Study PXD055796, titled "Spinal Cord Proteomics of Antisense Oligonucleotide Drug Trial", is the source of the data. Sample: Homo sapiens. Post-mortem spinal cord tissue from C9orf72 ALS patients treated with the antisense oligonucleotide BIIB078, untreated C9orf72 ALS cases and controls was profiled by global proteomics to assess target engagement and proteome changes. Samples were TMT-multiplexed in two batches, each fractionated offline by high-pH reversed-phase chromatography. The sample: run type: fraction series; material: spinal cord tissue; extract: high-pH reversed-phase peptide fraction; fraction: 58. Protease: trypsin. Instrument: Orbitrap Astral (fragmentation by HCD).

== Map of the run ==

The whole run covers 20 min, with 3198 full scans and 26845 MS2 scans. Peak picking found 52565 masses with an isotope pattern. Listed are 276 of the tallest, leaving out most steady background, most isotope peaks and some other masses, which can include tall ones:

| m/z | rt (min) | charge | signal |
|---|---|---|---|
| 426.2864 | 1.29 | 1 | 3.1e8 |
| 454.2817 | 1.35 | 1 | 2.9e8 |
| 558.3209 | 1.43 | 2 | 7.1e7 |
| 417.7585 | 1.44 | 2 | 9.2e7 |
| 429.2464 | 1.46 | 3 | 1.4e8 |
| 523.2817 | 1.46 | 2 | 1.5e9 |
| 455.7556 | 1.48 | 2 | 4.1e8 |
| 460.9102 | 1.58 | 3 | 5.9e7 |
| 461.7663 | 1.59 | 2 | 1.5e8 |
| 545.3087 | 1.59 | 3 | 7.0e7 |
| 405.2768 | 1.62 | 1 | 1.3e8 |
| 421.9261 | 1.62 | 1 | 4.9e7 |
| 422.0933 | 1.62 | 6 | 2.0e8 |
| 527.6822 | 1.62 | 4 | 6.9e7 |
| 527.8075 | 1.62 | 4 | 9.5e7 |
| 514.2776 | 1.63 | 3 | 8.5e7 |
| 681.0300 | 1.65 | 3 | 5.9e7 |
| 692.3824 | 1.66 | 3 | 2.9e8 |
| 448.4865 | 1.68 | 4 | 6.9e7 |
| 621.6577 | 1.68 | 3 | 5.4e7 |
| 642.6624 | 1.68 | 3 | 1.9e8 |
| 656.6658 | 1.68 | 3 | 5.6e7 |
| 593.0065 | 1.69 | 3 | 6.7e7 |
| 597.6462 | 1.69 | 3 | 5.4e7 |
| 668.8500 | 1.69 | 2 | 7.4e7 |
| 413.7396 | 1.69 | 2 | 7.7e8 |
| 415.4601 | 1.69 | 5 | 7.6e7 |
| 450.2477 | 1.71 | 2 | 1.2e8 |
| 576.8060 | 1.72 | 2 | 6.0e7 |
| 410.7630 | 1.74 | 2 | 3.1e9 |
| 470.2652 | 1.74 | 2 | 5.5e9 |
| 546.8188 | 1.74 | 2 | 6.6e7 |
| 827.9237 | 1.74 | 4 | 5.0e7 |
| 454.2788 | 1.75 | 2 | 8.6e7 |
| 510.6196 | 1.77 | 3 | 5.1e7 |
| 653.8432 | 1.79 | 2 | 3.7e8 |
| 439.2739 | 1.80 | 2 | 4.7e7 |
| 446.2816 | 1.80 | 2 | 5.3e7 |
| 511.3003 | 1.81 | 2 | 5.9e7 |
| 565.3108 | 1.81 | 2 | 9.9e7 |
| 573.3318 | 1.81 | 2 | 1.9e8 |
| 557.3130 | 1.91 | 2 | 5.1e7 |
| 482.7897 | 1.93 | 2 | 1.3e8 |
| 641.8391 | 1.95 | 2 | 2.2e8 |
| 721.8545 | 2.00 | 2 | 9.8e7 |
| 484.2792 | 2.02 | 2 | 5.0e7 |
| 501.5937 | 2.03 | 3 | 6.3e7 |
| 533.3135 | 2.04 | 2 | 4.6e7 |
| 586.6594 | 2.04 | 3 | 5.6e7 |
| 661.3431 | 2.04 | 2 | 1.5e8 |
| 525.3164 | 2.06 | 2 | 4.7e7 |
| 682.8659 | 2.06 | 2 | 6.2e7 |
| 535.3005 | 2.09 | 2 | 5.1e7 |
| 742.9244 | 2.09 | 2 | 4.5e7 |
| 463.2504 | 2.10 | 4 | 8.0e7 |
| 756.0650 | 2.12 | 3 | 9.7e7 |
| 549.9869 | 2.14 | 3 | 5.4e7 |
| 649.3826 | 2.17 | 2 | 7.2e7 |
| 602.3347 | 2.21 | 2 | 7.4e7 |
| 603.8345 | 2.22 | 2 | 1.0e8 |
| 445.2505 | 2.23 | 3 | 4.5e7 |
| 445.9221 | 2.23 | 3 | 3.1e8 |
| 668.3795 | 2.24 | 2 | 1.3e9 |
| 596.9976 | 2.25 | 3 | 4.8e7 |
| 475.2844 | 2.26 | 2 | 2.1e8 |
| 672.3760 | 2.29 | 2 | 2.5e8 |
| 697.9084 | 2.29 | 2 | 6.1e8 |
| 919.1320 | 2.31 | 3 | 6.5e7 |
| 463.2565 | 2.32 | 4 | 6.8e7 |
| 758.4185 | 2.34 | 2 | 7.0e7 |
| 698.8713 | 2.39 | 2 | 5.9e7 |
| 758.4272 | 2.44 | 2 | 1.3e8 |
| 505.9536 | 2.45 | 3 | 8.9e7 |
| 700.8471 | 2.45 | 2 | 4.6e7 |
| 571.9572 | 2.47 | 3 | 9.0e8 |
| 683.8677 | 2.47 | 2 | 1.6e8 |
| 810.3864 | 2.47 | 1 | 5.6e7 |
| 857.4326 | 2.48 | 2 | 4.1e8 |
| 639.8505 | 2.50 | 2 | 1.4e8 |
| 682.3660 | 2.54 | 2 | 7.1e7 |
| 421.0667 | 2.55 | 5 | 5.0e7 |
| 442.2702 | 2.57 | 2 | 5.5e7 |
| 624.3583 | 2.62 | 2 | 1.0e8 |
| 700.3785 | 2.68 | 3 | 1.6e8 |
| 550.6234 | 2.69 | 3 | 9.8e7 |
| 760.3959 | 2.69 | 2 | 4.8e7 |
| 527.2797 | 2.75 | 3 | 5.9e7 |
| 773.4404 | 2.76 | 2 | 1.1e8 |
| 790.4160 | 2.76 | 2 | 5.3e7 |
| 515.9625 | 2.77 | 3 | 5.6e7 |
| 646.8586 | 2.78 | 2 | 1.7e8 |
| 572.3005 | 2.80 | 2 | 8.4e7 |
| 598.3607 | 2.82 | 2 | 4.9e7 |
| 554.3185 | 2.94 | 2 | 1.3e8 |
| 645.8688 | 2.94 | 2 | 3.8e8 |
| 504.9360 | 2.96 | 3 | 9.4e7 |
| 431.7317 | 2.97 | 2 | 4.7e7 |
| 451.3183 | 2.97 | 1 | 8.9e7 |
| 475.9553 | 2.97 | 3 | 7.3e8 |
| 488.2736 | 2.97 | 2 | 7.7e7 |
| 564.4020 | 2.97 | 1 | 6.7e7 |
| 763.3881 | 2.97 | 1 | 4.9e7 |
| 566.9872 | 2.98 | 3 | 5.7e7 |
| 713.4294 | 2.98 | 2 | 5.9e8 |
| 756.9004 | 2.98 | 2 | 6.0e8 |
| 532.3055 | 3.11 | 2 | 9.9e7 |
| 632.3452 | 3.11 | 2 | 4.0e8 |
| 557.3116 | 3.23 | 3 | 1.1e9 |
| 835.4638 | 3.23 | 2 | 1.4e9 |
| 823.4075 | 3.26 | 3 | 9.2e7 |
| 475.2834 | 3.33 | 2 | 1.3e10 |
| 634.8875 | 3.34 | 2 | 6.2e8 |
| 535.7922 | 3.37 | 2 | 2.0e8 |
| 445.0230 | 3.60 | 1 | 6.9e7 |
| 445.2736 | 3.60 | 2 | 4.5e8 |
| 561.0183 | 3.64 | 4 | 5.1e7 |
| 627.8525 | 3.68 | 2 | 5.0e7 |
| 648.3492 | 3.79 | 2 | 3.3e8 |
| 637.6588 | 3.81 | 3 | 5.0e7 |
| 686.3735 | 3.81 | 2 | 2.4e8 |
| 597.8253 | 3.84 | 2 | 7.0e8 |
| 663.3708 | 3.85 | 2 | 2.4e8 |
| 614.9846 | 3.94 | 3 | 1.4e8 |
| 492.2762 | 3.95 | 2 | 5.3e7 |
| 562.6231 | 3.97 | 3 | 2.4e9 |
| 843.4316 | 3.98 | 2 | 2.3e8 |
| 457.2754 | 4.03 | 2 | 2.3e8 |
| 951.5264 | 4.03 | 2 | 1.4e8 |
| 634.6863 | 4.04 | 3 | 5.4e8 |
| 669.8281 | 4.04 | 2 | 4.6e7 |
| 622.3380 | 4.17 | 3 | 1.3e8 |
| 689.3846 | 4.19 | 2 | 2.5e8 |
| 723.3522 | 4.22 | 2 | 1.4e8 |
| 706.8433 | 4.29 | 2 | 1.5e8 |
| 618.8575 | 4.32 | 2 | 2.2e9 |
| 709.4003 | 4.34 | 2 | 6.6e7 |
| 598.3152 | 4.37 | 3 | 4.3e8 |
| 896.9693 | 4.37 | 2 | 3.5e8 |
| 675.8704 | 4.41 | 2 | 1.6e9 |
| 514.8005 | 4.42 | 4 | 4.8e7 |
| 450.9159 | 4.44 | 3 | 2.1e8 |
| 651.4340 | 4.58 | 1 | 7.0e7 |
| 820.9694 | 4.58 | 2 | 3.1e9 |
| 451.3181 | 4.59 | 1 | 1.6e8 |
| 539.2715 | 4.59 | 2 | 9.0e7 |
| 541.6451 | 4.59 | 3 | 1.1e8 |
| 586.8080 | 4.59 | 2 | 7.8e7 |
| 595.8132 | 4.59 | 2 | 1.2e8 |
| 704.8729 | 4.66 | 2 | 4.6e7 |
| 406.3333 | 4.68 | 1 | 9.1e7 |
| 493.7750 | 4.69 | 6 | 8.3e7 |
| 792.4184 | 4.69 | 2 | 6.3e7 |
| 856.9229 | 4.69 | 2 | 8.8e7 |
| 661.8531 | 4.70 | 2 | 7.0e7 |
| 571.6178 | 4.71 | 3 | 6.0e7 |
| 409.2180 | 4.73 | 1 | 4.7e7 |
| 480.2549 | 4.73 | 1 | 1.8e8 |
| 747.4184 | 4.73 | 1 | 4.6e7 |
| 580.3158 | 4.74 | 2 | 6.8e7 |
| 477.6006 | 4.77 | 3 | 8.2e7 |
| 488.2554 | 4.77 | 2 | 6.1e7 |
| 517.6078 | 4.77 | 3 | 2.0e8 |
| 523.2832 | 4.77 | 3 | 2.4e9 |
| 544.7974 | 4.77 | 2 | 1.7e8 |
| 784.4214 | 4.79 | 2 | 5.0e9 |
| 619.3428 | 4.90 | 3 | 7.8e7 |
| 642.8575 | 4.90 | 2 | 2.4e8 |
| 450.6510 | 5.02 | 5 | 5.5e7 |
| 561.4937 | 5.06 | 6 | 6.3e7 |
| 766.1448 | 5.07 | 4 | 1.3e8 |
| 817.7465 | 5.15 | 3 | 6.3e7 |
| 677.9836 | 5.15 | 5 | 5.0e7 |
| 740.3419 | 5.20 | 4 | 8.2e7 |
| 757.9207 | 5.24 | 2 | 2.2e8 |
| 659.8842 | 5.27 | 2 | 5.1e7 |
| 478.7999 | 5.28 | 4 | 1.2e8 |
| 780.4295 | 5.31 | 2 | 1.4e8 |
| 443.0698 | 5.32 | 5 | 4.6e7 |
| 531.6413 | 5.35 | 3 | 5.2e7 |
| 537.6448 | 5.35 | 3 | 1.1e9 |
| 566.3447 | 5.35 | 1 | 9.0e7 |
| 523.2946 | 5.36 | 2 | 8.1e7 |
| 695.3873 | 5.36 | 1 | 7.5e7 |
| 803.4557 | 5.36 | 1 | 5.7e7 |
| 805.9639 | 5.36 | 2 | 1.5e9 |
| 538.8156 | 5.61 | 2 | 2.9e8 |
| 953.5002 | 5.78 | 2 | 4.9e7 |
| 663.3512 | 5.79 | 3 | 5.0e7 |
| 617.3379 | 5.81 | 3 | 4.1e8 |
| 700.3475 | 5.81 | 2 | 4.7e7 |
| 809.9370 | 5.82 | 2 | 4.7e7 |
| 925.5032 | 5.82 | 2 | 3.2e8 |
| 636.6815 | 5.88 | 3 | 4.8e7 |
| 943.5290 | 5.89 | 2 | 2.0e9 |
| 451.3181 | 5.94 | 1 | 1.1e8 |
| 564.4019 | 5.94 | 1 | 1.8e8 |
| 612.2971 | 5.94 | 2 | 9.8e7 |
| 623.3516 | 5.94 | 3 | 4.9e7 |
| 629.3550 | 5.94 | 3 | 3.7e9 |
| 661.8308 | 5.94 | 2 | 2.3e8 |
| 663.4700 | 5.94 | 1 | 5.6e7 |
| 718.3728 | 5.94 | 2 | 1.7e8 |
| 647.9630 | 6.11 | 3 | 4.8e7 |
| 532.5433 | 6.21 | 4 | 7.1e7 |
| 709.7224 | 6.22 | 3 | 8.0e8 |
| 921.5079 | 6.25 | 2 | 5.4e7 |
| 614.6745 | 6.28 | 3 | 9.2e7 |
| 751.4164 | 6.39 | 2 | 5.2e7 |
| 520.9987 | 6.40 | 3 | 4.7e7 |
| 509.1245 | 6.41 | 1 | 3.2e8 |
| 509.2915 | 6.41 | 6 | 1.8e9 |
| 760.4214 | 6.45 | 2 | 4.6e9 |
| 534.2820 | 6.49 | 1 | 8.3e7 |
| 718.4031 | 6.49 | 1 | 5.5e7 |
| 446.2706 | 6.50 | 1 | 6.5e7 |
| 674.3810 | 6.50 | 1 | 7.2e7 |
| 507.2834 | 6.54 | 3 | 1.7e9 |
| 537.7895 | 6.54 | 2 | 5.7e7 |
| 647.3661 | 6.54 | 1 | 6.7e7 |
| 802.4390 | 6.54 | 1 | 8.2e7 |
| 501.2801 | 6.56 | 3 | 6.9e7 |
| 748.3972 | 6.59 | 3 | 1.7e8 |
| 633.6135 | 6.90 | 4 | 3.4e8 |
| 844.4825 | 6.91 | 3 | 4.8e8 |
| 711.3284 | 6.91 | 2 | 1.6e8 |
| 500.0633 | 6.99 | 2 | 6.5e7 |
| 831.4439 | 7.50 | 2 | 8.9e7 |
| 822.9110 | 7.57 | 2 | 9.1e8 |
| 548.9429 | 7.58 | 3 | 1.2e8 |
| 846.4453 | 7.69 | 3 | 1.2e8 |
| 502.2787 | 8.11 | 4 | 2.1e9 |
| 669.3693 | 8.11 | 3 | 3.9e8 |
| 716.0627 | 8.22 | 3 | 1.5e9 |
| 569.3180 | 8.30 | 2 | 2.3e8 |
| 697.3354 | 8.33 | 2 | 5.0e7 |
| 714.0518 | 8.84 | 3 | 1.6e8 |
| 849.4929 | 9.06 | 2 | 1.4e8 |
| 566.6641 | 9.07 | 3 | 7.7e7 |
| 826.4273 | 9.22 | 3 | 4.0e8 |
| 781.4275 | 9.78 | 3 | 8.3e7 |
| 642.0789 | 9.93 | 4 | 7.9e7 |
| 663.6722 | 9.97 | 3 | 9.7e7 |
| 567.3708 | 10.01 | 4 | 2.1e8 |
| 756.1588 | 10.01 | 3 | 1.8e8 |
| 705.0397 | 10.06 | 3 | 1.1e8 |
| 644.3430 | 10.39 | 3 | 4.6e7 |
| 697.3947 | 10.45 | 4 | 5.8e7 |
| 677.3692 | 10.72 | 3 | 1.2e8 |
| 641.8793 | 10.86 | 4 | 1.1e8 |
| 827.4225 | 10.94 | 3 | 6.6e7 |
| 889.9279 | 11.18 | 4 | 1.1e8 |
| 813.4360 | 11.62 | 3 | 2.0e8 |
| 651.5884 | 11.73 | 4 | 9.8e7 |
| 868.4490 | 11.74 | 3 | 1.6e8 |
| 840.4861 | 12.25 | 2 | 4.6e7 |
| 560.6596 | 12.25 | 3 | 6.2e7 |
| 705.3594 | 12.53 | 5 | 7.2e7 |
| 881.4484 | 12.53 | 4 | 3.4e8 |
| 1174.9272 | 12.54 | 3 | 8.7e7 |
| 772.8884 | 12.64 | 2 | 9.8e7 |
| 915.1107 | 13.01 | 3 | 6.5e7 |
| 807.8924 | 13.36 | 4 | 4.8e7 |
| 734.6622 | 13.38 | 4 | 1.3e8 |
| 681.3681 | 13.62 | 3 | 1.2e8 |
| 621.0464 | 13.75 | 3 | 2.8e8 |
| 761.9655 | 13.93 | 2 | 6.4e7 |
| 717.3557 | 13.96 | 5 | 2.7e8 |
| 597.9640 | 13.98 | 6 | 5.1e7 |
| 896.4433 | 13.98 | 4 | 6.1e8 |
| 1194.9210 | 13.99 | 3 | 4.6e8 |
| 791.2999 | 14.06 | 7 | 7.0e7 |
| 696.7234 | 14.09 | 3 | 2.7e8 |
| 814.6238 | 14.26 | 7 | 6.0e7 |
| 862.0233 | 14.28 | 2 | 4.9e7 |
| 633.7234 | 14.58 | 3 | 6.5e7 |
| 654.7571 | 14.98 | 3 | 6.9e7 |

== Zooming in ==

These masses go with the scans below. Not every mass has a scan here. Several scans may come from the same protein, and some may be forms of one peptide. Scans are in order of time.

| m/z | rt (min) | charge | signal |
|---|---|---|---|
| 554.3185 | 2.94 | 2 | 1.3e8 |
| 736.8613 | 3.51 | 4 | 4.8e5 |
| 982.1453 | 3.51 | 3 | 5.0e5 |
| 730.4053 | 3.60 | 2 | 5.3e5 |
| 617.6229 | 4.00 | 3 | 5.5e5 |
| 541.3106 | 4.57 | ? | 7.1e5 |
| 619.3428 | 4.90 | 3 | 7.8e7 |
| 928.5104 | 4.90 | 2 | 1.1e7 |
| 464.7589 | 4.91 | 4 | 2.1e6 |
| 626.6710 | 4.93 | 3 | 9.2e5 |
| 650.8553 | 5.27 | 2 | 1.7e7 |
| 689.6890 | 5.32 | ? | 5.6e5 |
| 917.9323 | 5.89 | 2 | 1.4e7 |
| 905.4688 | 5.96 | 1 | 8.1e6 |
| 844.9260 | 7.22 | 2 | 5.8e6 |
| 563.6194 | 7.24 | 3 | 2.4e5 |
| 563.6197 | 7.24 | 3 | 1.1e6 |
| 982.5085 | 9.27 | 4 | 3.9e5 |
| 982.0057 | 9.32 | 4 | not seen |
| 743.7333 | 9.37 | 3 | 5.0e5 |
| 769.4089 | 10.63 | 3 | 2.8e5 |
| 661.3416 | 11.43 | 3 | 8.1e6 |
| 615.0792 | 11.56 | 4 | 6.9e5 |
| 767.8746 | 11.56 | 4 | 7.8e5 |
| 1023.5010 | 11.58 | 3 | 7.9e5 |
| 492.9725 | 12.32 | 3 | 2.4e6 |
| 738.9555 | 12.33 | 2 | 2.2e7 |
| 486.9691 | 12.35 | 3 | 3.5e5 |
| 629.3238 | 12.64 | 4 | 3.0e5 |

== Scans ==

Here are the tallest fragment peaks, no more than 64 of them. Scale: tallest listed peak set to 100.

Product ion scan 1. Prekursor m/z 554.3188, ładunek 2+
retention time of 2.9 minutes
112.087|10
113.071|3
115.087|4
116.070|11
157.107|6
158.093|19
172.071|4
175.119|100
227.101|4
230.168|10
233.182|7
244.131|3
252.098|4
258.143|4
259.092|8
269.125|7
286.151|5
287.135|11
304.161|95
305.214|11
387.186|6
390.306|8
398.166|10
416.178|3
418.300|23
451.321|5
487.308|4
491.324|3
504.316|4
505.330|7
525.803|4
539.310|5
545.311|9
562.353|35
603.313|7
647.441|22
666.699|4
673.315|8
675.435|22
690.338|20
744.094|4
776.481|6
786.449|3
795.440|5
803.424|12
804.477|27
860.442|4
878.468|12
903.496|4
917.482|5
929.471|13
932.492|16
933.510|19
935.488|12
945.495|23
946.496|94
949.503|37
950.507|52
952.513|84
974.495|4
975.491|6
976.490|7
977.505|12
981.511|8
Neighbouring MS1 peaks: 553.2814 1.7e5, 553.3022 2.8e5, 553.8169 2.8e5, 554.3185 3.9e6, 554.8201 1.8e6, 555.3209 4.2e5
Potential peptides:
1. [TMTpro]-LSGIEER, high
Protein: Spectrin beta chain, non-erythrocytic 1 (SPTBN1, Q01082)
Fragment annotation:
- y1, 175.119
- y2, 304.161
- y5, 603.313
- y6, 690.338
- b1, 418.300
- b2, 505.330
- b3, 562.353
- b4, 675.435
- b5, 804.477
- b6, 933.510
- y1-H2O, 157.107
- y1-NH3, 158.093
- y2-H2O, 286.151
- y2-NH3, 287.135
- y3-NH3, 416.178
- y6-NH3, 673.315
- a1, 390.306
- a4, 647.441
- a5, 776.481
- parent-H2O++, 545.311
- int SGI, 258.143
- int EE, 259.092
- int SGIE, 387.186
- imm. R-NH3, 112.087
- intact tag, 305.214

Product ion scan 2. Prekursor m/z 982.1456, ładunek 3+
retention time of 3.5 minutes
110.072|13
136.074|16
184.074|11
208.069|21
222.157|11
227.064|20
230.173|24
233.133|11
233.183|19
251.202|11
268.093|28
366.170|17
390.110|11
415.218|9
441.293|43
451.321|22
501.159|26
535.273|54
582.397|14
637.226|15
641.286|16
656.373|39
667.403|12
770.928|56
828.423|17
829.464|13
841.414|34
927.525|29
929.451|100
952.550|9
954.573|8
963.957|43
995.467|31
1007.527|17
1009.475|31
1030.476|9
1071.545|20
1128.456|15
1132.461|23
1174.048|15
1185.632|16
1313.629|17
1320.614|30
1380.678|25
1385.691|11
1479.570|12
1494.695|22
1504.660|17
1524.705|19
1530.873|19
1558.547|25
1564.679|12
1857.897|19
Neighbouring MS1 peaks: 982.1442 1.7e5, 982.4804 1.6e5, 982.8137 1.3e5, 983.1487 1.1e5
Potential peptides:
1. [TMTpro]-K[TMTpro]GSLDSDNDDSDC[Carbamidomethyl]PYSEK[TMTpro], fairly high
Protein: Electrogenic sodium bicarbonate cotransporter 1 (SLC4A4, Q9Y6R1)
Fragment annotation:
- y1, 451.321
- y3, 667.403
- y5, 927.525
- b3++, 441.293
- b7++, 656.373
- b10++, 828.423
- b12, 1857.897
- b12++, 929.451
- b13++, 1009.475
- y6-H2O++, 535.273
- b16-H2O++, 1174.048
- imm. Y, 136.074

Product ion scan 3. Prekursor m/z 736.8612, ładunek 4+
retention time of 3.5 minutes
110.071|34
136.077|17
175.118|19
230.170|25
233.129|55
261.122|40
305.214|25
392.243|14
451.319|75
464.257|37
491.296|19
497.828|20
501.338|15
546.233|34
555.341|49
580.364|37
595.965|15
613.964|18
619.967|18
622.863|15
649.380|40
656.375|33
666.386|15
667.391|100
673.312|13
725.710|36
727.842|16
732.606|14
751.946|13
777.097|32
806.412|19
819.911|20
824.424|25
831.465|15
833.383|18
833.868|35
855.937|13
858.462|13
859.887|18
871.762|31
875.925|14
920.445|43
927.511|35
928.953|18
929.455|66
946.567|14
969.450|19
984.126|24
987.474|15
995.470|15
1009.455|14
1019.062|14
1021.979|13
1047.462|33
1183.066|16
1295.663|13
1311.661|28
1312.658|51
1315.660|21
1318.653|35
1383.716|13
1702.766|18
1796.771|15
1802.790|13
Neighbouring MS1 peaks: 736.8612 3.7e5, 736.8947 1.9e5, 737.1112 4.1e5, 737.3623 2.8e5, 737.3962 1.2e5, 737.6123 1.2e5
Same neutral mass as scan 2, at another charge and at about the same time. Shared peaks include scan 2's b7++, b12++, b13++, y1, y3 and y5.
Potential peptides:
1. [TMTpro]-K[TMTpro]GSLDSDNDDSDC[Carbamidomethyl]PYSEK[TMTpro], fairly high
Protein: Electrogenic sodium bicarbonate cotransporter 1 (SLC4A4, Q9Y6R1)
Fragment annotation:
- y1, 451.319
- y2, 580.364
- y3, 667.391
- y5, 927.511
- y5++, 464.257
- b4++, 497.828
- b5++, 555.341
- b7++, 656.375
- b12++, 929.455
- b13++, 1009.455
- y3-H2O, 649.380
- b10-NH3++, 819.911
- b12-H2O++, 920.445
- parent-NH3++++, 732.606
- imm. Y, 136.077
- intact tag, 305.214

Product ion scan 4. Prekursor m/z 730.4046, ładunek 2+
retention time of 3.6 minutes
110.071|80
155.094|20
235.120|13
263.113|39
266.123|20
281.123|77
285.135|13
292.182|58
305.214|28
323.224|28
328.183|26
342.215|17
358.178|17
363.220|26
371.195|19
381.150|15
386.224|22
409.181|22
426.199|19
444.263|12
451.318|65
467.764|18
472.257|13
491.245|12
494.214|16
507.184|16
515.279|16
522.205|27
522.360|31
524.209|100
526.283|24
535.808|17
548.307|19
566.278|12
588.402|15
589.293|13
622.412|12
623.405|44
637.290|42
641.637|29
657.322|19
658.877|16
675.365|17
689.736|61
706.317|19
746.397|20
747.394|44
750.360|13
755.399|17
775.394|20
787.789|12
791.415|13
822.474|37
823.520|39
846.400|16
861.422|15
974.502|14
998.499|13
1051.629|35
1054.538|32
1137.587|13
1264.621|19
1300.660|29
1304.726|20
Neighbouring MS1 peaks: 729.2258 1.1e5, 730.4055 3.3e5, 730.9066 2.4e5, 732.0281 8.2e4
Potential peptides:
1. [Acetyl]-THQDLSITAK[TMTpro], high
Protein: Mitochondrial glutamate carrier 2 (SLC25A18, Q9H1K4)
Fragment annotation:
- y1, 451.318
- y2, 522.360
- y3, 623.405
- y5, 823.520
- y7, 1051.629
- y9++, 658.877
- b2, 281.123
- b3, 409.181
- b4, 524.209
- b5, 637.290
- b2-H2O, 263.113
- b4-NH3, 507.184
- b6-H2O, 706.317
- int HQD, 381.150
- imm. H, 110.071
- intact tag, 305.214

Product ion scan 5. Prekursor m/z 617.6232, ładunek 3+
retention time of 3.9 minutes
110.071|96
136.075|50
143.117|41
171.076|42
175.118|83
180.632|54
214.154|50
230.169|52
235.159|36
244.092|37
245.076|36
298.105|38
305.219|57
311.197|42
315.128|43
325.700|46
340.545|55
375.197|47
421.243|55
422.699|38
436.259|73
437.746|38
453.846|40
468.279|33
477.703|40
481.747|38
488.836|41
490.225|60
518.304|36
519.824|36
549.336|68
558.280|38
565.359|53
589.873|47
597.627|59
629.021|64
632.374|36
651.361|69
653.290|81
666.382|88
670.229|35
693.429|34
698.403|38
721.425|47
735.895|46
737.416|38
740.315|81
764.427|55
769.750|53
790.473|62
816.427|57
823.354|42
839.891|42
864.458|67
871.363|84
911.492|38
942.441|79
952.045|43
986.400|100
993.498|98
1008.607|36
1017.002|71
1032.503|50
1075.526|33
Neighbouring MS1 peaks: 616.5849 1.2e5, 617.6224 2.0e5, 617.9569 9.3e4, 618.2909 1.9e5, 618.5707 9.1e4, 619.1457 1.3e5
Potential peptides:
1. [TMTpro]-M[Oxidation]LTAQDMSYDEAR, low
2. [TMTpro]-MLTAQDM[Oxidation]SYDEAR, low
The doubt is over which residue is modified.
Protein: Spectrin beta chain, non-erythrocytic 1 (SPTBN1, Q01082)
Fragment annotation, taking the likeliest candidate:
- y1, 175.118
- y3, 375.197
- y4, 490.225
- y5, 653.290
- y6, 740.315
- y7, 871.363
- y8, 986.400
- b3, 666.382
- b4, 737.416
- int AQD, 315.128
- imm. Y, 136.075

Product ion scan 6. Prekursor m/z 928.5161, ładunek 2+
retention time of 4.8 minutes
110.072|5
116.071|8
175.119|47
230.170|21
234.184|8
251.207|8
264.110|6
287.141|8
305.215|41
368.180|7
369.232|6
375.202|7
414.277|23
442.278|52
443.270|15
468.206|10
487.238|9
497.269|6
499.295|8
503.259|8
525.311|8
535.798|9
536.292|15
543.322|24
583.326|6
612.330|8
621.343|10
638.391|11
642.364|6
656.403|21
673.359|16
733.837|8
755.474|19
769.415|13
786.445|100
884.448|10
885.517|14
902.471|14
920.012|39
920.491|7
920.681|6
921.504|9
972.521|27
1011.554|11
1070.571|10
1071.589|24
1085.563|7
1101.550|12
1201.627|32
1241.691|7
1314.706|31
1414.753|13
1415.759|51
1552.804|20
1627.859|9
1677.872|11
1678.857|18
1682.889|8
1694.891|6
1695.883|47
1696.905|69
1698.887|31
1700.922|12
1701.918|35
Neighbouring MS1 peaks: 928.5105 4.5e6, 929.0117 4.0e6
Potential peptides:
1. [TMTpro]-HTLVEADIGIQAER, fairly high
Protein: Spectrin beta chain, non-erythrocytic 1 (SPTBN1, Q01082)
Fragment annotation:
- y1, 175.119
- y3, 375.202
- y4, 503.259
- y6, 673.359
- y7, 786.445
- y9, 972.521
- y10, 1101.550
- y13, 1414.753
- b1, 442.278
- b2, 543.322
- b3, 656.403
- b4, 755.474
- b7, 1070.571
- b7++, 535.798
- y7-NH3, 769.415
- y8-NH3, 884.448
- b2-H2O, 525.311
- b3-H2O, 638.391
- b8-H2O++, 583.326
- a1, 414.277
- parent-NH3++, 920.012
- imm. H, 110.072
- intact tag, 305.215

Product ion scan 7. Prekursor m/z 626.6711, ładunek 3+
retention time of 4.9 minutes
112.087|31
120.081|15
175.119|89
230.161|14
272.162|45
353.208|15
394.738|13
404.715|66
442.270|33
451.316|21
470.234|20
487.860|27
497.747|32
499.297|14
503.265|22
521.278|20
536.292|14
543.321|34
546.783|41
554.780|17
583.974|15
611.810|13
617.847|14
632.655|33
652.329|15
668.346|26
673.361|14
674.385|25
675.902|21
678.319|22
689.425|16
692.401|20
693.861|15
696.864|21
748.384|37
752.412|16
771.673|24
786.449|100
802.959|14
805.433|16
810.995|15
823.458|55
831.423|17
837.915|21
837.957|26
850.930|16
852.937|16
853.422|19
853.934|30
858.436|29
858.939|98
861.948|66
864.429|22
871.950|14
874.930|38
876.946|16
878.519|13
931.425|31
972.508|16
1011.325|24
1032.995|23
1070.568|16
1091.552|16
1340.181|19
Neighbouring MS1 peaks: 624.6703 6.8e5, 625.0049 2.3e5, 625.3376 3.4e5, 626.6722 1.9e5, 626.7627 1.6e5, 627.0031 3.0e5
Against scan 6, this peptide measures about 21.97 Da heavier. Shared peaks include scan 6's b1, b2, y1, y4, y6 and y7. Shifted by that mass, divided by the ion's charge: that scan's b7++ to 546.783.
Potential peptides:
1. [TMTpro]-HTLVEADIGIQAER + a sodium ion in place of a proton (+21.982 Da) (site open), fairly high
Protein: Spectrin beta chain, non-erythrocytic 1 (SPTBN1, Q01082)
Fragment annotation:
- y1, 175.119
- y4, 503.265
- y6, 673.361
- y7, 786.449
- y9++, 497.747
- y11++, 611.810
- y12++, 668.346
- b1, 442.270
- b2, 543.321
- b2++, 272.162
- b7++, 546.783
- b11++, 752.412
- imm. R-NH3, 112.087

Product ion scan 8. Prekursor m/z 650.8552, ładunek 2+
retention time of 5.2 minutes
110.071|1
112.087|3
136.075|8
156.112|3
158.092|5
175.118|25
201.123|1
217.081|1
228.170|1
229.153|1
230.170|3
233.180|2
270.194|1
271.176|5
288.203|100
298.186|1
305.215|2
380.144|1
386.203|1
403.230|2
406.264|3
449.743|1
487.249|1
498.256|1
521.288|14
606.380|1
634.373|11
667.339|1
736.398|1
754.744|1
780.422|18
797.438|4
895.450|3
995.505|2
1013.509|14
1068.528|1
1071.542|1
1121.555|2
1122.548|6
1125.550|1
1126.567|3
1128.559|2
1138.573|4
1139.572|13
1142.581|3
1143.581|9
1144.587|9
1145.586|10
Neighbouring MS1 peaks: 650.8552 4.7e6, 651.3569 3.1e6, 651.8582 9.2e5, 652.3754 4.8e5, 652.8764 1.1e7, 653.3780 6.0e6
Potential peptides:
1. [TMTpro]-TDLYTDLR, high
Protein: Spectrin beta chain, non-erythrocytic 1 (SPTBN1, Q01082)
Fragment annotation:
- y1, 175.118
- y2, 288.203
- y3, 403.230
- y5, 667.339
- y6, 780.422
- y7, 895.450
- b1, 406.264
- b2, 521.288
- b3, 634.373
- b4, 797.438
- b6, 1013.509
- y1-NH3, 158.092
- y2-H2O, 270.194
- y2-NH3, 271.176
- y3-NH3, 386.203
- y4-NH3, 487.249
- b6-H2O, 995.505
- a3, 606.380
- int TD, 217.081
- int YTD, 380.144
- imm. R-NH3, 112.087
- imm. Y, 136.075
- intact tag, 305.215

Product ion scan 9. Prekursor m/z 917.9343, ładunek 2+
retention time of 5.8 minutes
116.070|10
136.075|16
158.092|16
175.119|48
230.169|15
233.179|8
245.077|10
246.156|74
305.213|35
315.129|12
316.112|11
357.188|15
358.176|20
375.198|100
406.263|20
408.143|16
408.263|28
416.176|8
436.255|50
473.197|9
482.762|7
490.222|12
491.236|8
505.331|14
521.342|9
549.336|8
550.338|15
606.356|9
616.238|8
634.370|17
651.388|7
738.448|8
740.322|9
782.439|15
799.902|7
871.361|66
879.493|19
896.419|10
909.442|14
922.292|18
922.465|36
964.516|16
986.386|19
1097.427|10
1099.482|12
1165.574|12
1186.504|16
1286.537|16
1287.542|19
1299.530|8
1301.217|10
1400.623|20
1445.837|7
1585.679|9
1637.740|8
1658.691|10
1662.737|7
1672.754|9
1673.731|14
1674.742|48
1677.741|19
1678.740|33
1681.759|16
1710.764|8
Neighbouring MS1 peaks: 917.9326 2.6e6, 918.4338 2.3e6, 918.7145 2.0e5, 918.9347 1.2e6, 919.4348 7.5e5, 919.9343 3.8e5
Potential peptides:
1. [TMTpro]-MLTAQDMSYDEAR, high
Protein: Spectrin beta chain, non-erythrocytic 1 (SPTBN1, Q01082)
Fragment annotation:
- y1, 175.119
- y2, 246.156
- y3, 375.198
- y4, 490.222
- y6, 740.322
- y7, 871.361
- y8, 986.386
- y11, 1286.537
- b1, 436.255
- b2, 549.336
- b6, 964.516
- y1-NH3, 158.092
- y3-H2O, 357.188
- y3-NH3, 358.176
- y4-NH3, 473.197
- y9-NH3, 1097.427
- a1, 408.263
- a2, 521.342
- int DE, 245.077
- int AQD, 315.129
- int DEA, 316.112
- int YDE, 408.143
- int TAQD, 416.176
- imm. Y, 136.075
- intact tag, 305.213
- y11 iso1, 1287.542

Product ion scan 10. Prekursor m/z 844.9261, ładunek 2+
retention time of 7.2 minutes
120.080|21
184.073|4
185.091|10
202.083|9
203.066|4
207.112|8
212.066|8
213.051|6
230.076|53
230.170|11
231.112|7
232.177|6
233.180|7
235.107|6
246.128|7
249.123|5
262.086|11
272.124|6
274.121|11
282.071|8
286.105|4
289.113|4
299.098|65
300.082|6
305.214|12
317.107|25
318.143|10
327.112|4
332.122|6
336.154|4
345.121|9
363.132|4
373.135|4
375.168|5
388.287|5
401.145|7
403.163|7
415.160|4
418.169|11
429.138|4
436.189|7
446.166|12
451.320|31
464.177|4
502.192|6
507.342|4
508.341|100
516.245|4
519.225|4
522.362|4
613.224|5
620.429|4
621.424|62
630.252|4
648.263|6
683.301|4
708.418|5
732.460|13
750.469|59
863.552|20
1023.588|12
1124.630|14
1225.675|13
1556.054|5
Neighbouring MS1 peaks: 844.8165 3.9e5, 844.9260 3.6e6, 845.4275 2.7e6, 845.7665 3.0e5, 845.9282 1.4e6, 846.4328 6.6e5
Potential peptides:
1. NDSFTTC[Carbamidomethyl]IELGK[TMTpro], high
Protein: Spectrin beta chain, non-erythrocytic 1 (SPTBN1, Q01082)
Fragment annotation:
- y1, 451.320
- y2, 508.341
- y3, 621.424
- y4, 750.469
- y5, 863.552
- y6, 1023.588
- y7, 1124.630
- y8, 1225.675
- b2, 230.076
- b3, 317.107
- b4, 464.177
- y4-H2O, 732.460
- b2-H2O, 212.066
- b2-NH3, 213.051
- b3-H2O, 299.098
- b3-NH3, 300.082
- b4-H2O, 446.166
- b6-H2O, 648.263
- a2, 202.083
- a3, 289.113
- int DS, 203.066
- int SF-CO, 207.112
- int FT-H2O, 231.112
- int SF, 235.107
- int C[Carbamidomethyl]I-CO, 246.128
- int FT, 249.123
- int TC[Carbamidomethyl], 262.086
- int C[Carbamidomethyl]I, 274.121
- int SFT-H2O, 318.143
- int SFT, 336.154
- int TTC[Carbamidomethyl]-H2O, 345.121
- int TTC[Carbamidomethyl], 363.132
- int TC[Carbamidomethyl]I, 375.168
- int C[Carbamidomethyl]IE, 403.163
- int C[Carbamidomethyl]IEL, 516.245
- imm. F, 120.080
- intact tag, 305.214

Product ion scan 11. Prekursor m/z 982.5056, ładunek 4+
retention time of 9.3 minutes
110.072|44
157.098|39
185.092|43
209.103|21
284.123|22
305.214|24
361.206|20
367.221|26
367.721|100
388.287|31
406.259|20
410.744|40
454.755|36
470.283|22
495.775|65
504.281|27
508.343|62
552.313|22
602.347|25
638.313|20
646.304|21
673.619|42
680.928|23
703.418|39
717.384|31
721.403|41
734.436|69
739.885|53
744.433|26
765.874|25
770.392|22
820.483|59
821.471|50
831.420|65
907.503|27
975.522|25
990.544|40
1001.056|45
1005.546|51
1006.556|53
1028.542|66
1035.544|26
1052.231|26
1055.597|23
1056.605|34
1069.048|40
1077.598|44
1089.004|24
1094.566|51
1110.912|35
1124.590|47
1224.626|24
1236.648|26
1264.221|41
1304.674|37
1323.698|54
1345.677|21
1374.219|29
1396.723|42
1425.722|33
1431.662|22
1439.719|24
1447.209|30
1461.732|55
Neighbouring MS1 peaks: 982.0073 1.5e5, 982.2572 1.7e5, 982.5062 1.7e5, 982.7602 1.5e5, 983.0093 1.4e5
Potential peptides:
1. [TMTpro]-TVTDVSTIDGNAAELVSGRPVSDTTEPSSPEGK[TMTpro] isolated at M+2, medium
2. [TMTpro]-TVTDVSTIDGN[Deamidated]AAELVSGRPVSDTTEPSSPEGK[TMTpro] isolated at M+1, very low
A deamidated peptide is hard to tell from a heavier isotope of the unmodified one.
Protein: Isoform 6 of PALM2-AKAP2 fusion protein (PALM2AKAP2, Q9Y2D5-8) (or a close relative)
Fragment annotation, taking the likeliest candidate:
- y2, 508.343
- y4, 734.436
- y4++, 367.721
- y5, 821.471
- y6++, 454.755
- y7, 1005.546
- b1, 406.259
- b4, 721.403
- b5, 820.483
- b6, 907.503
- b9, 1236.648
- b24++, 1345.677
- b7-H2O, 990.544
- b12-NH3, 1461.732
- int PEG, 284.123
- intact tag, 305.214
- y7 iso1, 1006.556

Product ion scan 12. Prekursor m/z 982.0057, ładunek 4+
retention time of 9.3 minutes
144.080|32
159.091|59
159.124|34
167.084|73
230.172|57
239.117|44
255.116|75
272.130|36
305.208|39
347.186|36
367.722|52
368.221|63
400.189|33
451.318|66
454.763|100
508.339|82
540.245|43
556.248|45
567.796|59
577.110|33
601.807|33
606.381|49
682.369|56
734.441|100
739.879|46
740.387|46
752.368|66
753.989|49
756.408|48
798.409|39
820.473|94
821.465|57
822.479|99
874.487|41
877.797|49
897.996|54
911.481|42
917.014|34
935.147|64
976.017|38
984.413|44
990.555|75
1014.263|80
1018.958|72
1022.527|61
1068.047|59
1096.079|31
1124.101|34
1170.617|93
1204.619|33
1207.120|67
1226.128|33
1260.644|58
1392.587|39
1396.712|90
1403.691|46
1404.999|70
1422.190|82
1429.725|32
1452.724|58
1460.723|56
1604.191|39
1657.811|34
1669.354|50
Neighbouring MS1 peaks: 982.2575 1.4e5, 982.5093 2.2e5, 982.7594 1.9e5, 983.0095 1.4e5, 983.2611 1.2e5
Potential peptides:
1. [TMTpro]-TVTDVSTIDGNAAELVSGRPVSDTTEPSSPEGK[TMTpro], fairly high
Protein: Isoform 6 of PALM2-AKAP2 fusion protein (PALM2AKAP2, Q9Y2D5-8) (or a close relative)
Fragment annotation:
- y1, 451.318
- y2, 508.339
- y4, 734.441
- y4++, 367.722
- y5, 821.465
- y6++, 454.763
- y8++, 567.796
- y19++, 1124.101
- b3, 606.381
- b5, 820.473
- b19++, 1096.079
- b26++, 1460.723
- b7-H2O, 990.555

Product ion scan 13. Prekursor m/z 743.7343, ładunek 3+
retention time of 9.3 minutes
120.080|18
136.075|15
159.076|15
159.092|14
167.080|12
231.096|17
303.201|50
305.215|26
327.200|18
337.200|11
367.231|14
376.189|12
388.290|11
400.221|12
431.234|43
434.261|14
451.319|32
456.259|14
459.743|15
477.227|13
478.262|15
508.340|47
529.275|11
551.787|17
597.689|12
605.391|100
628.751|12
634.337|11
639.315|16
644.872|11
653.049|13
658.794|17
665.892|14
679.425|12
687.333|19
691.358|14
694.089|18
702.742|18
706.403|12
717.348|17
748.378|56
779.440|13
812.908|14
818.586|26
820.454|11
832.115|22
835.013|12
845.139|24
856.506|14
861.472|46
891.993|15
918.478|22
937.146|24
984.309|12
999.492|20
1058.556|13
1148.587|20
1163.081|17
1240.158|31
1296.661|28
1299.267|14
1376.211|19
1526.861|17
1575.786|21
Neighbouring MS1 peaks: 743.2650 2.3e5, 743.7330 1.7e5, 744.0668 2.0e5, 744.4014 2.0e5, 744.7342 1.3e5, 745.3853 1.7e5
Potential peptides:
1. [TMTpro]-EEAGGLGTEFSELPGK[TMTpro], high
Protein: Nestin (NES, P48681)
Fragment annotation:
- y1, 451.319
- y2, 508.340
- y3, 605.391
- y3++, 303.201
- b1, 434.261
- b3, 634.337
- b4, 691.358
- b5, 748.378
- b6, 861.472
- b7, 918.478
- b9, 1148.587
- imm. F, 120.080
- intact tag, 305.215

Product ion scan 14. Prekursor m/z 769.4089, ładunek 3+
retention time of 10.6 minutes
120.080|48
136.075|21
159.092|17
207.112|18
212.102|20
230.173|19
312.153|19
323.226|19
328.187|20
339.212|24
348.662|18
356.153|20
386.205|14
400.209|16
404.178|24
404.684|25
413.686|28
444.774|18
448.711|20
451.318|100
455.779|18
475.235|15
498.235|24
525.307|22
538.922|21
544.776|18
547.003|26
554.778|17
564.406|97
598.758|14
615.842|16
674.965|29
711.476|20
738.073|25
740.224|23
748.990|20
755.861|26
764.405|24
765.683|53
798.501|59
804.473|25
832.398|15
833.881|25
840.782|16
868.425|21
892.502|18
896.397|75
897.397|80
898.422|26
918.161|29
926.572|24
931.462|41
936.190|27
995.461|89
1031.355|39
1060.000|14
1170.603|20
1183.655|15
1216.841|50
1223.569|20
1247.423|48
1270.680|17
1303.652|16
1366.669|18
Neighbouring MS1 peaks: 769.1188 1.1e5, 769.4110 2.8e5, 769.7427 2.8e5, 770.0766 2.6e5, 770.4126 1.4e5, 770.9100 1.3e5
Potential peptides:
1. [TMTpro]-M[Oxidation]EDEAVLDRGASFLK[TMTpro] isolated at M+1, fairly high
Protein: Electrogenic sodium bicarbonate cotransporter 1 (SLC4A4, Q9Y6R1)
Fragment annotation:
- y1, 451.318
- y2, 564.406
- y3, 711.476
- y4, 798.501
- y6, 926.572
- b5, 896.397
- b6, 995.461
- b8, 1223.569
- b5-CH4SO, 832.398
- b6-CH4SO, 931.462
- int VLD, 328.187
- imm. F, 120.080
- b5 iso1, 897.397

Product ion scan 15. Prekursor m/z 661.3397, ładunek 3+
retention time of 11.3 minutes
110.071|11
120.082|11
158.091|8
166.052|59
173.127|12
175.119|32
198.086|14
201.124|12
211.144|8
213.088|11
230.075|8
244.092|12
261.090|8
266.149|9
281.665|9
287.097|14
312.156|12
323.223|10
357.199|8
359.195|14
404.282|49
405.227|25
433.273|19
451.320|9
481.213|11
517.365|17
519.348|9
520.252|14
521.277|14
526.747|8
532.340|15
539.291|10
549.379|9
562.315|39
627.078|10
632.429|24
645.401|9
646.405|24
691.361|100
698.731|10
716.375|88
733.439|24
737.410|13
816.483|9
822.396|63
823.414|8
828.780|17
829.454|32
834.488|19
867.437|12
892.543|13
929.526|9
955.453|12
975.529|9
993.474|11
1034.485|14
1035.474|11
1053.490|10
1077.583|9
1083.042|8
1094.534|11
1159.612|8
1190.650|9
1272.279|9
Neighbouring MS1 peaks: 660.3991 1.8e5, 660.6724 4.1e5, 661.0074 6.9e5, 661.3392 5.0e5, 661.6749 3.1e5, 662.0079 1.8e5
Potential peptides:
1. [TMTpro]-VIESTQDLGNDLAGVM[Oxidation], high
Protein: Spectrin beta chain, non-erythrocytic 1 (SPTBN1, Q01082)
Fragment annotation:
- y1, 166.052
- b1, 404.282
- b2, 517.365
- b3, 646.405
- b4, 733.439
- b5, 834.488
- b7, 1077.583
- b8, 1190.650
- y2-CH4SO, 201.124
- b5-H2O, 816.483

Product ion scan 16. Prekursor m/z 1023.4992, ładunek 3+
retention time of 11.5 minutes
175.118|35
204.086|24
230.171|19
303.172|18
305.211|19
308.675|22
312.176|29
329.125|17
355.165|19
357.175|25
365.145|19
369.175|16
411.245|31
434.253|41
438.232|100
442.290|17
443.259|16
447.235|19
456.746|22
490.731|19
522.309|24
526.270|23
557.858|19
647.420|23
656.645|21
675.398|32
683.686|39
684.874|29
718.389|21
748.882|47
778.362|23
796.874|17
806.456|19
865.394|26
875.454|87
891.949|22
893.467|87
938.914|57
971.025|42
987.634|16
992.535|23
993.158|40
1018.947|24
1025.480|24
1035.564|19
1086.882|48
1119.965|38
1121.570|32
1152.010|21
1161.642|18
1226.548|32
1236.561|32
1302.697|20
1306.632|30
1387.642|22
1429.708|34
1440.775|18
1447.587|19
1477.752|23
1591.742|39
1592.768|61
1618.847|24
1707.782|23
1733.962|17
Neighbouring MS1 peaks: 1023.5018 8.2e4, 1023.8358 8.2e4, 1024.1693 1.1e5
Potential peptides:
1. [TMTpro]-EIQMSVEQIDPSTEYNNFIDVHR, high
Protein: Tyrosine-protein kinase Fer (FER, P16591)
Fragment annotation:
- y1, 175.118
- y2, 312.176
- y3, 411.245
- y4, 526.270
- y13, 1591.742
- b1, 434.253
- b3, 675.398
- b5, 893.467
- b6, 992.535
- b7, 1121.570
- b10, 1477.752
- b5-H2O, 875.454
- int VEQ, 357.175
- intact tag, 305.211

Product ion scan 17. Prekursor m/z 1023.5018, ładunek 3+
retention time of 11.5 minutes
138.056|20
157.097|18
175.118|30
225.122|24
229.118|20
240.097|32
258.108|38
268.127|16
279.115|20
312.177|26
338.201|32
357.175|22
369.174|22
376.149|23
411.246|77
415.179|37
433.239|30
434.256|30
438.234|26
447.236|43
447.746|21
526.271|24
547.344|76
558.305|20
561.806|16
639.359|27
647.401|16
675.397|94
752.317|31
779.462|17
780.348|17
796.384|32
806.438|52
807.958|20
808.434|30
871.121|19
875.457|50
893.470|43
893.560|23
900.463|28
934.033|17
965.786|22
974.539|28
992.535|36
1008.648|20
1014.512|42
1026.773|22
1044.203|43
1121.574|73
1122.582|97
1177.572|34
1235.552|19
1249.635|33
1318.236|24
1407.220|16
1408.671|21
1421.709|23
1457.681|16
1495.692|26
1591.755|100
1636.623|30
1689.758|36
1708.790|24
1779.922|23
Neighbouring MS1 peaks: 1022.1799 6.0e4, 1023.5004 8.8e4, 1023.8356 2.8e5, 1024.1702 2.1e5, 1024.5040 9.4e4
The same precursor as scan 16 and at about the same time. Recurring here: scan 16's b5, b6, b7, y1, y2, y3, y4 and y13.
Potential peptides:
1. [TMTpro]-EIQMSVEQIDPSTEYNNFIDVHR, high
Protein: Tyrosine-protein kinase Fer (FER, P16591)
Fragment annotation:
- y1, 175.118
- y2, 312.177
- y3, 411.246
- y4, 526.271
- y5, 639.359
- y7, 900.463
- y8, 1014.512
- y9, 1177.572
- y13, 1591.755
- y13++, 796.384
- b1, 434.256
- b2, 547.344
- b3, 675.397
- b4, 806.438
- b5, 893.470
- b6, 992.535
- b7, 1121.574
- b8, 1249.635
- y14-NH3, 1689.758
- b5-H2O, 875.457
- b6-H2O, 974.539
- a3, 647.401
- int VE, 229.118
- int EQ-H2O, 240.097
- int EQ, 258.108
- int VEQ, 357.175
- int PSTE, 415.179
- b7 iso1, 1122.582

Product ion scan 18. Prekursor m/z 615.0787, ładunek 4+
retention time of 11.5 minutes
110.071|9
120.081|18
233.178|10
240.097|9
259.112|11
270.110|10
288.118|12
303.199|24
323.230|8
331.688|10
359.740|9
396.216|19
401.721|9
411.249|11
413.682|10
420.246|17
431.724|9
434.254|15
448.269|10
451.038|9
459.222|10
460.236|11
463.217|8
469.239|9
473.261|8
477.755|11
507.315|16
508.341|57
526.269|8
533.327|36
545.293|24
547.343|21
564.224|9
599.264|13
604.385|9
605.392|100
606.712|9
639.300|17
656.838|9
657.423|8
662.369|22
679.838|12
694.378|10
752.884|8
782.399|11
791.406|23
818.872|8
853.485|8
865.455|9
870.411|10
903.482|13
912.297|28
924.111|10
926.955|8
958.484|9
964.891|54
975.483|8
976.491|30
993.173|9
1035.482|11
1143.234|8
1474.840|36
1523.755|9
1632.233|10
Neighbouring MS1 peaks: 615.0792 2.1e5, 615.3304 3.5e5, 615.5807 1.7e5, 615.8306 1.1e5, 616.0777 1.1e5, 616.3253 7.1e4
Compared with scan 13, the neutral mass is about 228.10 Da heavier. The peaks in common include that scan's y2, y3 and y3++. Moved by the same mass: that scan's b1 to 662.369 (b3 here), b5 to 976.491 (b7 here).
Potential peptides:
1. [TMTpro]-DLEEAGGLGTEFSELPGK[TMTpro], high
Protein: Nestin (NES, P48681)
Fragment annotation:
- y2, 508.341
- y3, 605.392
- y3++, 303.199
- y4++, 359.740
- b1, 420.246
- b2, 533.327
- b3, 662.369
- b4, 791.406
- b7, 976.491
- b12, 1523.755
- b7-H2O, 958.484
- int GTE-H2O, 270.110
- int GTE, 288.118
- imm. F, 120.081

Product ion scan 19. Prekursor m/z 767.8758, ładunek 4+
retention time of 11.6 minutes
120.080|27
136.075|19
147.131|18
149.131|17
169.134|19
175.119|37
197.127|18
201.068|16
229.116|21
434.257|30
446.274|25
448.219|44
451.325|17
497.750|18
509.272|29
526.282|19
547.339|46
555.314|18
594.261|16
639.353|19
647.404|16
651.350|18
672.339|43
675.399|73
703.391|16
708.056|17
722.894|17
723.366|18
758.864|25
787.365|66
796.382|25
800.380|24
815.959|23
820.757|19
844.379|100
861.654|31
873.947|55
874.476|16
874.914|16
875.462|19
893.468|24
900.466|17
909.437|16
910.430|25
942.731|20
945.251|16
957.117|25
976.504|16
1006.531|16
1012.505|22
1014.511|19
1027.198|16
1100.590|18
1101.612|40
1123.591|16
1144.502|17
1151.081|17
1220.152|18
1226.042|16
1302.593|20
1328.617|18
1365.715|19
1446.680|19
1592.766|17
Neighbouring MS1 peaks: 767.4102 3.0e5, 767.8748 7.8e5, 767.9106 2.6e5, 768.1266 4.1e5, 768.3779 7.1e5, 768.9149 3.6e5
Same neutral mass as scan 16, in a different charge state and at about the same time. Shared peaks include that scan's b1, b3, b5, y1 and y4.
Potential peptides:
1. [TMTpro]-EIQMSVEQIDPSTEYNNFIDVHR, high
Protein: Tyrosine-protein kinase Fer (FER, P16591)
Fragment annotation:
- y1, 175.119
- y4, 526.282
- y5, 639.353
- y7, 900.466
- y8, 1014.511
- y13++, 796.382
- y15++, 910.430
- b1, 434.257
- b2, 547.339
- b3, 675.399
- b5, 893.468
- y13-H2O++, 787.365
- b5-H2O, 875.462
- a3, 647.404
- imm. F, 120.080
- imm. Y, 136.075

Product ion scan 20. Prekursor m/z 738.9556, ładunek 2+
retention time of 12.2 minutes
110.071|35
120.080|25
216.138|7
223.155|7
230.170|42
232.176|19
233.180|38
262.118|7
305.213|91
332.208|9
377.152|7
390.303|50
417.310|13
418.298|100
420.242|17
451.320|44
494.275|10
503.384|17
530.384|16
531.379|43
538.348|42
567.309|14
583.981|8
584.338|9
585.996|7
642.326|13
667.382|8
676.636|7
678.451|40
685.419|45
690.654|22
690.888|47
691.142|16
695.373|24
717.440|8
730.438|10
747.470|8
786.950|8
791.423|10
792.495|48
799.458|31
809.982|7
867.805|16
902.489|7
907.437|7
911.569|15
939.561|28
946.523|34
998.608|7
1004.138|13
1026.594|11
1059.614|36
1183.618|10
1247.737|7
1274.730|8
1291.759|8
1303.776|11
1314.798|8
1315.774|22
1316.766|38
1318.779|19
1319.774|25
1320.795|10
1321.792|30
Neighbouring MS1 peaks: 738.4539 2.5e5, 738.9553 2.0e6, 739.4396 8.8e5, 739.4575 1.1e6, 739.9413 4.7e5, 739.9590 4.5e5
Potential peptides:
1. [TMTpro]-LLFNFSK[TMTpro], high
Protein: Electrogenic sodium bicarbonate cotransporter 1 (SLC4A4, Q9Y6R1)
Fragment annotation:
- y1, 451.320
- y2, 538.348
- y3, 685.419
- y4, 799.458
- y5, 946.523
- y6, 1059.614
- b1, 418.298
- b2, 531.379
- b3, 678.451
- b4, 792.495
- b5, 939.561
- b6, 1026.594
- a1, 390.303
- a2, 503.384
- a5, 911.569
- parent-NH3++, 730.438
- int FN, 262.118
- imm. F, 120.080
- intact tag, 305.213

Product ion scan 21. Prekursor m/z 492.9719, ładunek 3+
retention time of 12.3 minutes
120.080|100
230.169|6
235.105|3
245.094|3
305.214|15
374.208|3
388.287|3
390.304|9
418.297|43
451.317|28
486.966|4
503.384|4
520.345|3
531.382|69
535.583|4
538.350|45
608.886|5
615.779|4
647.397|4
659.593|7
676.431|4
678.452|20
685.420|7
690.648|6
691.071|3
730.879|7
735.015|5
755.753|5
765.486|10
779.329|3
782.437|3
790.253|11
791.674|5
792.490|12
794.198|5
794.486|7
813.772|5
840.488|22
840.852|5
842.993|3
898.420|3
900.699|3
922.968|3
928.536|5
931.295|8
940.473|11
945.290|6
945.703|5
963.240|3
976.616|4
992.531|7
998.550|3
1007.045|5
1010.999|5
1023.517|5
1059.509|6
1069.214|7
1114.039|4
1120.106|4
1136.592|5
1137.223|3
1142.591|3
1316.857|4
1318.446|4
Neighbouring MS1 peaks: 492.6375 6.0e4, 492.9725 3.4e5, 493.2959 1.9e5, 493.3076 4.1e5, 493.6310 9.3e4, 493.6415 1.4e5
Same neutral mass as scan 20, at another charge and at about the same time. Shared peaks include that scan's b1, b2, b3, b4, y1, y2 and y3.
Potential peptides:
1. [TMTpro]-LLFNFSK[TMTpro], high
Protein: Electrogenic sodium bicarbonate cotransporter 1 (SLC4A4, Q9Y6R1)
Fragment annotation:
- y1, 451.317
- y2, 538.350
- y3, 685.420
- b1, 418.297
- b2, 531.382
- b3, 678.452
- b4, 792.490
- y2-H2O, 520.345
- y4-NH3, 782.437
- a1, 390.304
- a2, 503.384
- parent-H2O+++, 486.966
- int FS, 235.105
- imm. F, 120.080
- intact tag, 305.214

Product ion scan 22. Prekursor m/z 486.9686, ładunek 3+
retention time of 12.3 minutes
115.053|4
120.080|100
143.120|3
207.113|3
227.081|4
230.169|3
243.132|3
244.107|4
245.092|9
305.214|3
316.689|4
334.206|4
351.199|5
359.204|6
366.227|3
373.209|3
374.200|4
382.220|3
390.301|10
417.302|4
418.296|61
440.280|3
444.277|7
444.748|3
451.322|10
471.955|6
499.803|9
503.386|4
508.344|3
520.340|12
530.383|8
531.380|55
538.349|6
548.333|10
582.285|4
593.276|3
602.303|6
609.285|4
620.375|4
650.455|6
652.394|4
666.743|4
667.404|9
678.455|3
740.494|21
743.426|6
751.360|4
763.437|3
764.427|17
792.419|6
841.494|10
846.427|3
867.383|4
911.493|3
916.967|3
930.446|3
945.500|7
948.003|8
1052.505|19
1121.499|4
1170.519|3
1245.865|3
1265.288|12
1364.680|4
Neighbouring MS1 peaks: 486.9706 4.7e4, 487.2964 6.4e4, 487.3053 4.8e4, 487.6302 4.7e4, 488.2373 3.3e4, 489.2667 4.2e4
Relative to scan 21, the neutral mass is about 18.01 Da lighter. Shared peaks include that scan's b1, b2, b3 and y1. Shifted by that mass: that scan's y2 to 520.340, y3 to 667.404.
Potential peptides:
1. [TMTpro]-LLFNFS[Dehydrated]K[TMTpro], fairly high
Protein: Electrogenic sodium bicarbonate cotransporter 1 (SLC4A4, Q9Y6R1)
Fragment annotation:
- y1, 451.322
- y2, 520.340
- y3, 667.404
- y3++, 334.206
- b1, 418.296
- b2, 531.380
- b3, 678.455
- y4-H2O, 763.437
- y4-NH3, 764.427
- y4-H2O++, 382.220
- y5-NH3, 911.493
- a1, 390.301
- a2, 503.386
- a3, 650.455
- imm. F, 120.080
- intact tag, 305.214

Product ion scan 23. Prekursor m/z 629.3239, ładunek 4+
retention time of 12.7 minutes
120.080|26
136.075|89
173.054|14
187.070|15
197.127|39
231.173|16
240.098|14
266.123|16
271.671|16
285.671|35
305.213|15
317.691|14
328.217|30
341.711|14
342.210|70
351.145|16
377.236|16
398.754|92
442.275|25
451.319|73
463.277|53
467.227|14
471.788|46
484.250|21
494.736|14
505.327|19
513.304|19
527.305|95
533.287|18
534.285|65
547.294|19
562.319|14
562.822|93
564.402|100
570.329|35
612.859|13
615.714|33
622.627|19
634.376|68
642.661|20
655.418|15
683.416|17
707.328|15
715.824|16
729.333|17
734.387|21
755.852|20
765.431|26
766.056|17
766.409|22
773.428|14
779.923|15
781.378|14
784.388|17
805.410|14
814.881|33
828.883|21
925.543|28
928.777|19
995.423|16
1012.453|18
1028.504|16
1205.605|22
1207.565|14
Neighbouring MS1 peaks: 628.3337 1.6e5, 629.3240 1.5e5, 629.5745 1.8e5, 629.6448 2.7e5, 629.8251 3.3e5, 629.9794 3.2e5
Potential peptides:
1. [TMTpro]-HQILEQAVEDYAETVHQLS, high
Protein: Spectrin beta chain, non-erythrocytic 1 (SPTBN1, Q01082)
Fragment annotation:
- y4, 484.250
- b1, 442.275
- b2, 570.329
- b2++, 285.671
- b3, 683.416
- b3++, 342.210
- b4++, 398.754
- b5, 925.543
- b5++, 463.277
- b6++, 527.305
- b7++, 562.822
- b10++, 734.387
- b17+++, 766.056
- y4-NH3, 467.227
- y18-NH3++, 1028.504
- a3, 655.418
- imm. Y, 136.075
- intact tag, 305.213

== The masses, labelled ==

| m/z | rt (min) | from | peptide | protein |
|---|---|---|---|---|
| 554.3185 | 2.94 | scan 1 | [TMTpro]-LSGIEER | SPTBN1 |
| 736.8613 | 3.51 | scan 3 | [TMTpro]-K[TMTpro]GSLDSDNDDSDC[Carbamidomethyl]PYSEK[TMTpro] | SLC4A4 |
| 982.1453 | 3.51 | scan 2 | [TMTpro]-K[TMTpro]GSLDSDNDDSDC[Carbamidomethyl]PYSEK[TMTpro] | SLC4A4 |
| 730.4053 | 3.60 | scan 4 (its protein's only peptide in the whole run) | [Acetyl]-THQDLSITAK[TMTpro] | SLC25A18 (rests on one peptide) |
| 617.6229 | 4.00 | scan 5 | [TMTpro]-M[Oxidation]LTAQDMSYDEAR (site uncertain) | SPTBN1 |
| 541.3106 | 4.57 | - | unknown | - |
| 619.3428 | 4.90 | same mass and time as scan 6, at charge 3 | [TMTpro]-HTLVEADIGIQAER | SPTBN1 |
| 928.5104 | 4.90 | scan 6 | [TMTpro]-HTLVEADIGIQAER | SPTBN1 |
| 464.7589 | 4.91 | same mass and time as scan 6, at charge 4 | [TMTpro]-HTLVEADIGIQAER | SPTBN1 |
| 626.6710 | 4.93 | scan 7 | [TMTpro]-HTLVEADIGIQAER, carrying a sodium ion in place of a proton (+21.982 Da) at an undetermined site | SPTBN1 |
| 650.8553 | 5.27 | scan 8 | [TMTpro]-TDLYTDLR | SPTBN1 |
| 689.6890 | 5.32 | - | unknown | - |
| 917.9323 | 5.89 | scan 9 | [TMTpro]-MLTAQDMSYDEAR | SPTBN1 |
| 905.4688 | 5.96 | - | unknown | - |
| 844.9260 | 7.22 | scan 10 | NDSFTTC[Carbamidomethyl]IELGK[TMTpro] | SPTBN1 |
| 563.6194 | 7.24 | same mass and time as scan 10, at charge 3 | NDSFTTC[Carbamidomethyl]IELGK[TMTpro] | SPTBN1 |
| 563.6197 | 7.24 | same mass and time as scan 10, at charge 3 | NDSFTTC[Carbamidomethyl]IELGK[TMTpro] | SPTBN1 |
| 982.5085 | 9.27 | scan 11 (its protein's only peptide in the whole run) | [TMTpro]-TVTDVSTIDGNAAELVSGRPVSDTTEPSSPEGK[TMTpro] isolated at M+2 (uncertain) | PALM2AKAP2 (or a close relative) (rests on one peptide) |
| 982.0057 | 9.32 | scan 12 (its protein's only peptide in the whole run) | [TMTpro]-TVTDVSTIDGNAAELVSGRPVSDTTEPSSPEGK[TMTpro] | PALM2AKAP2 (or a close relative) (rests on one peptide) |
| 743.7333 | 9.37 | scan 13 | [TMTpro]-EEAGGLGTEFSELPGK[TMTpro] | NES |
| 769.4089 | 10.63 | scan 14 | [TMTpro]-M[Oxidation]EDEAVLDRGASFLK[TMTpro] isolated at M+1 | SLC4A4 |
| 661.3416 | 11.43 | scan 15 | [TMTpro]-VIESTQDLGNDLAGVM[Oxidation] | SPTBN1 |
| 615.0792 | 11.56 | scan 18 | [TMTpro]-DLEEAGGLGTEFSELPGK[TMTpro] | NES |
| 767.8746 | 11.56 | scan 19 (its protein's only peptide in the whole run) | [TMTpro]-EIQMSVEQIDPSTEYNNFIDVHR | FER (rests on one peptide) |
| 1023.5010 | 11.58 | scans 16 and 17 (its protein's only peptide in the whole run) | [TMTpro]-EIQMSVEQIDPSTEYNNFIDVHR | FER (rests on one peptide) |
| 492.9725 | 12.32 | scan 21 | [TMTpro]-LLFNFSK[TMTpro] | SLC4A4 |
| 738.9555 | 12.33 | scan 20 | [TMTpro]-LLFNFSK[TMTpro] | SLC4A4 |
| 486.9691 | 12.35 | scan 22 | [TMTpro]-LLFNFS[Dehydrated]K[TMTpro] | SLC4A4 |
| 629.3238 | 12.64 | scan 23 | [TMTpro]-HQILEQAVEDYAETVHQLS | SPTBN1 |

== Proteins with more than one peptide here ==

- Scans 1, 5, 6, 7, 8, 9, 10, 15 and 23: 7 peptides of Spectrin beta chain, non-erythrocytic 1 (SPTBN1, Q01082). These scans cover residues 76-83, 570-583, 824-830, 977-992, 1295-1307, 1634-1652 and 1964-1975 of its 2364 residues.
- Scans 2, 3, 14, 20, 21 and 22: 3 peptides of Electrogenic sodium bicarbonate cotransporter 1 (SLC4A4, Q9Y6R1). These scans cover residues 1-15, 538-544 and 1024-1041 of its 1079 residues.
- Scans 13 and 18: 2 peptides of Nestin (NES, P48681). These scans cover residues 1143-1160 of its 1621 residues.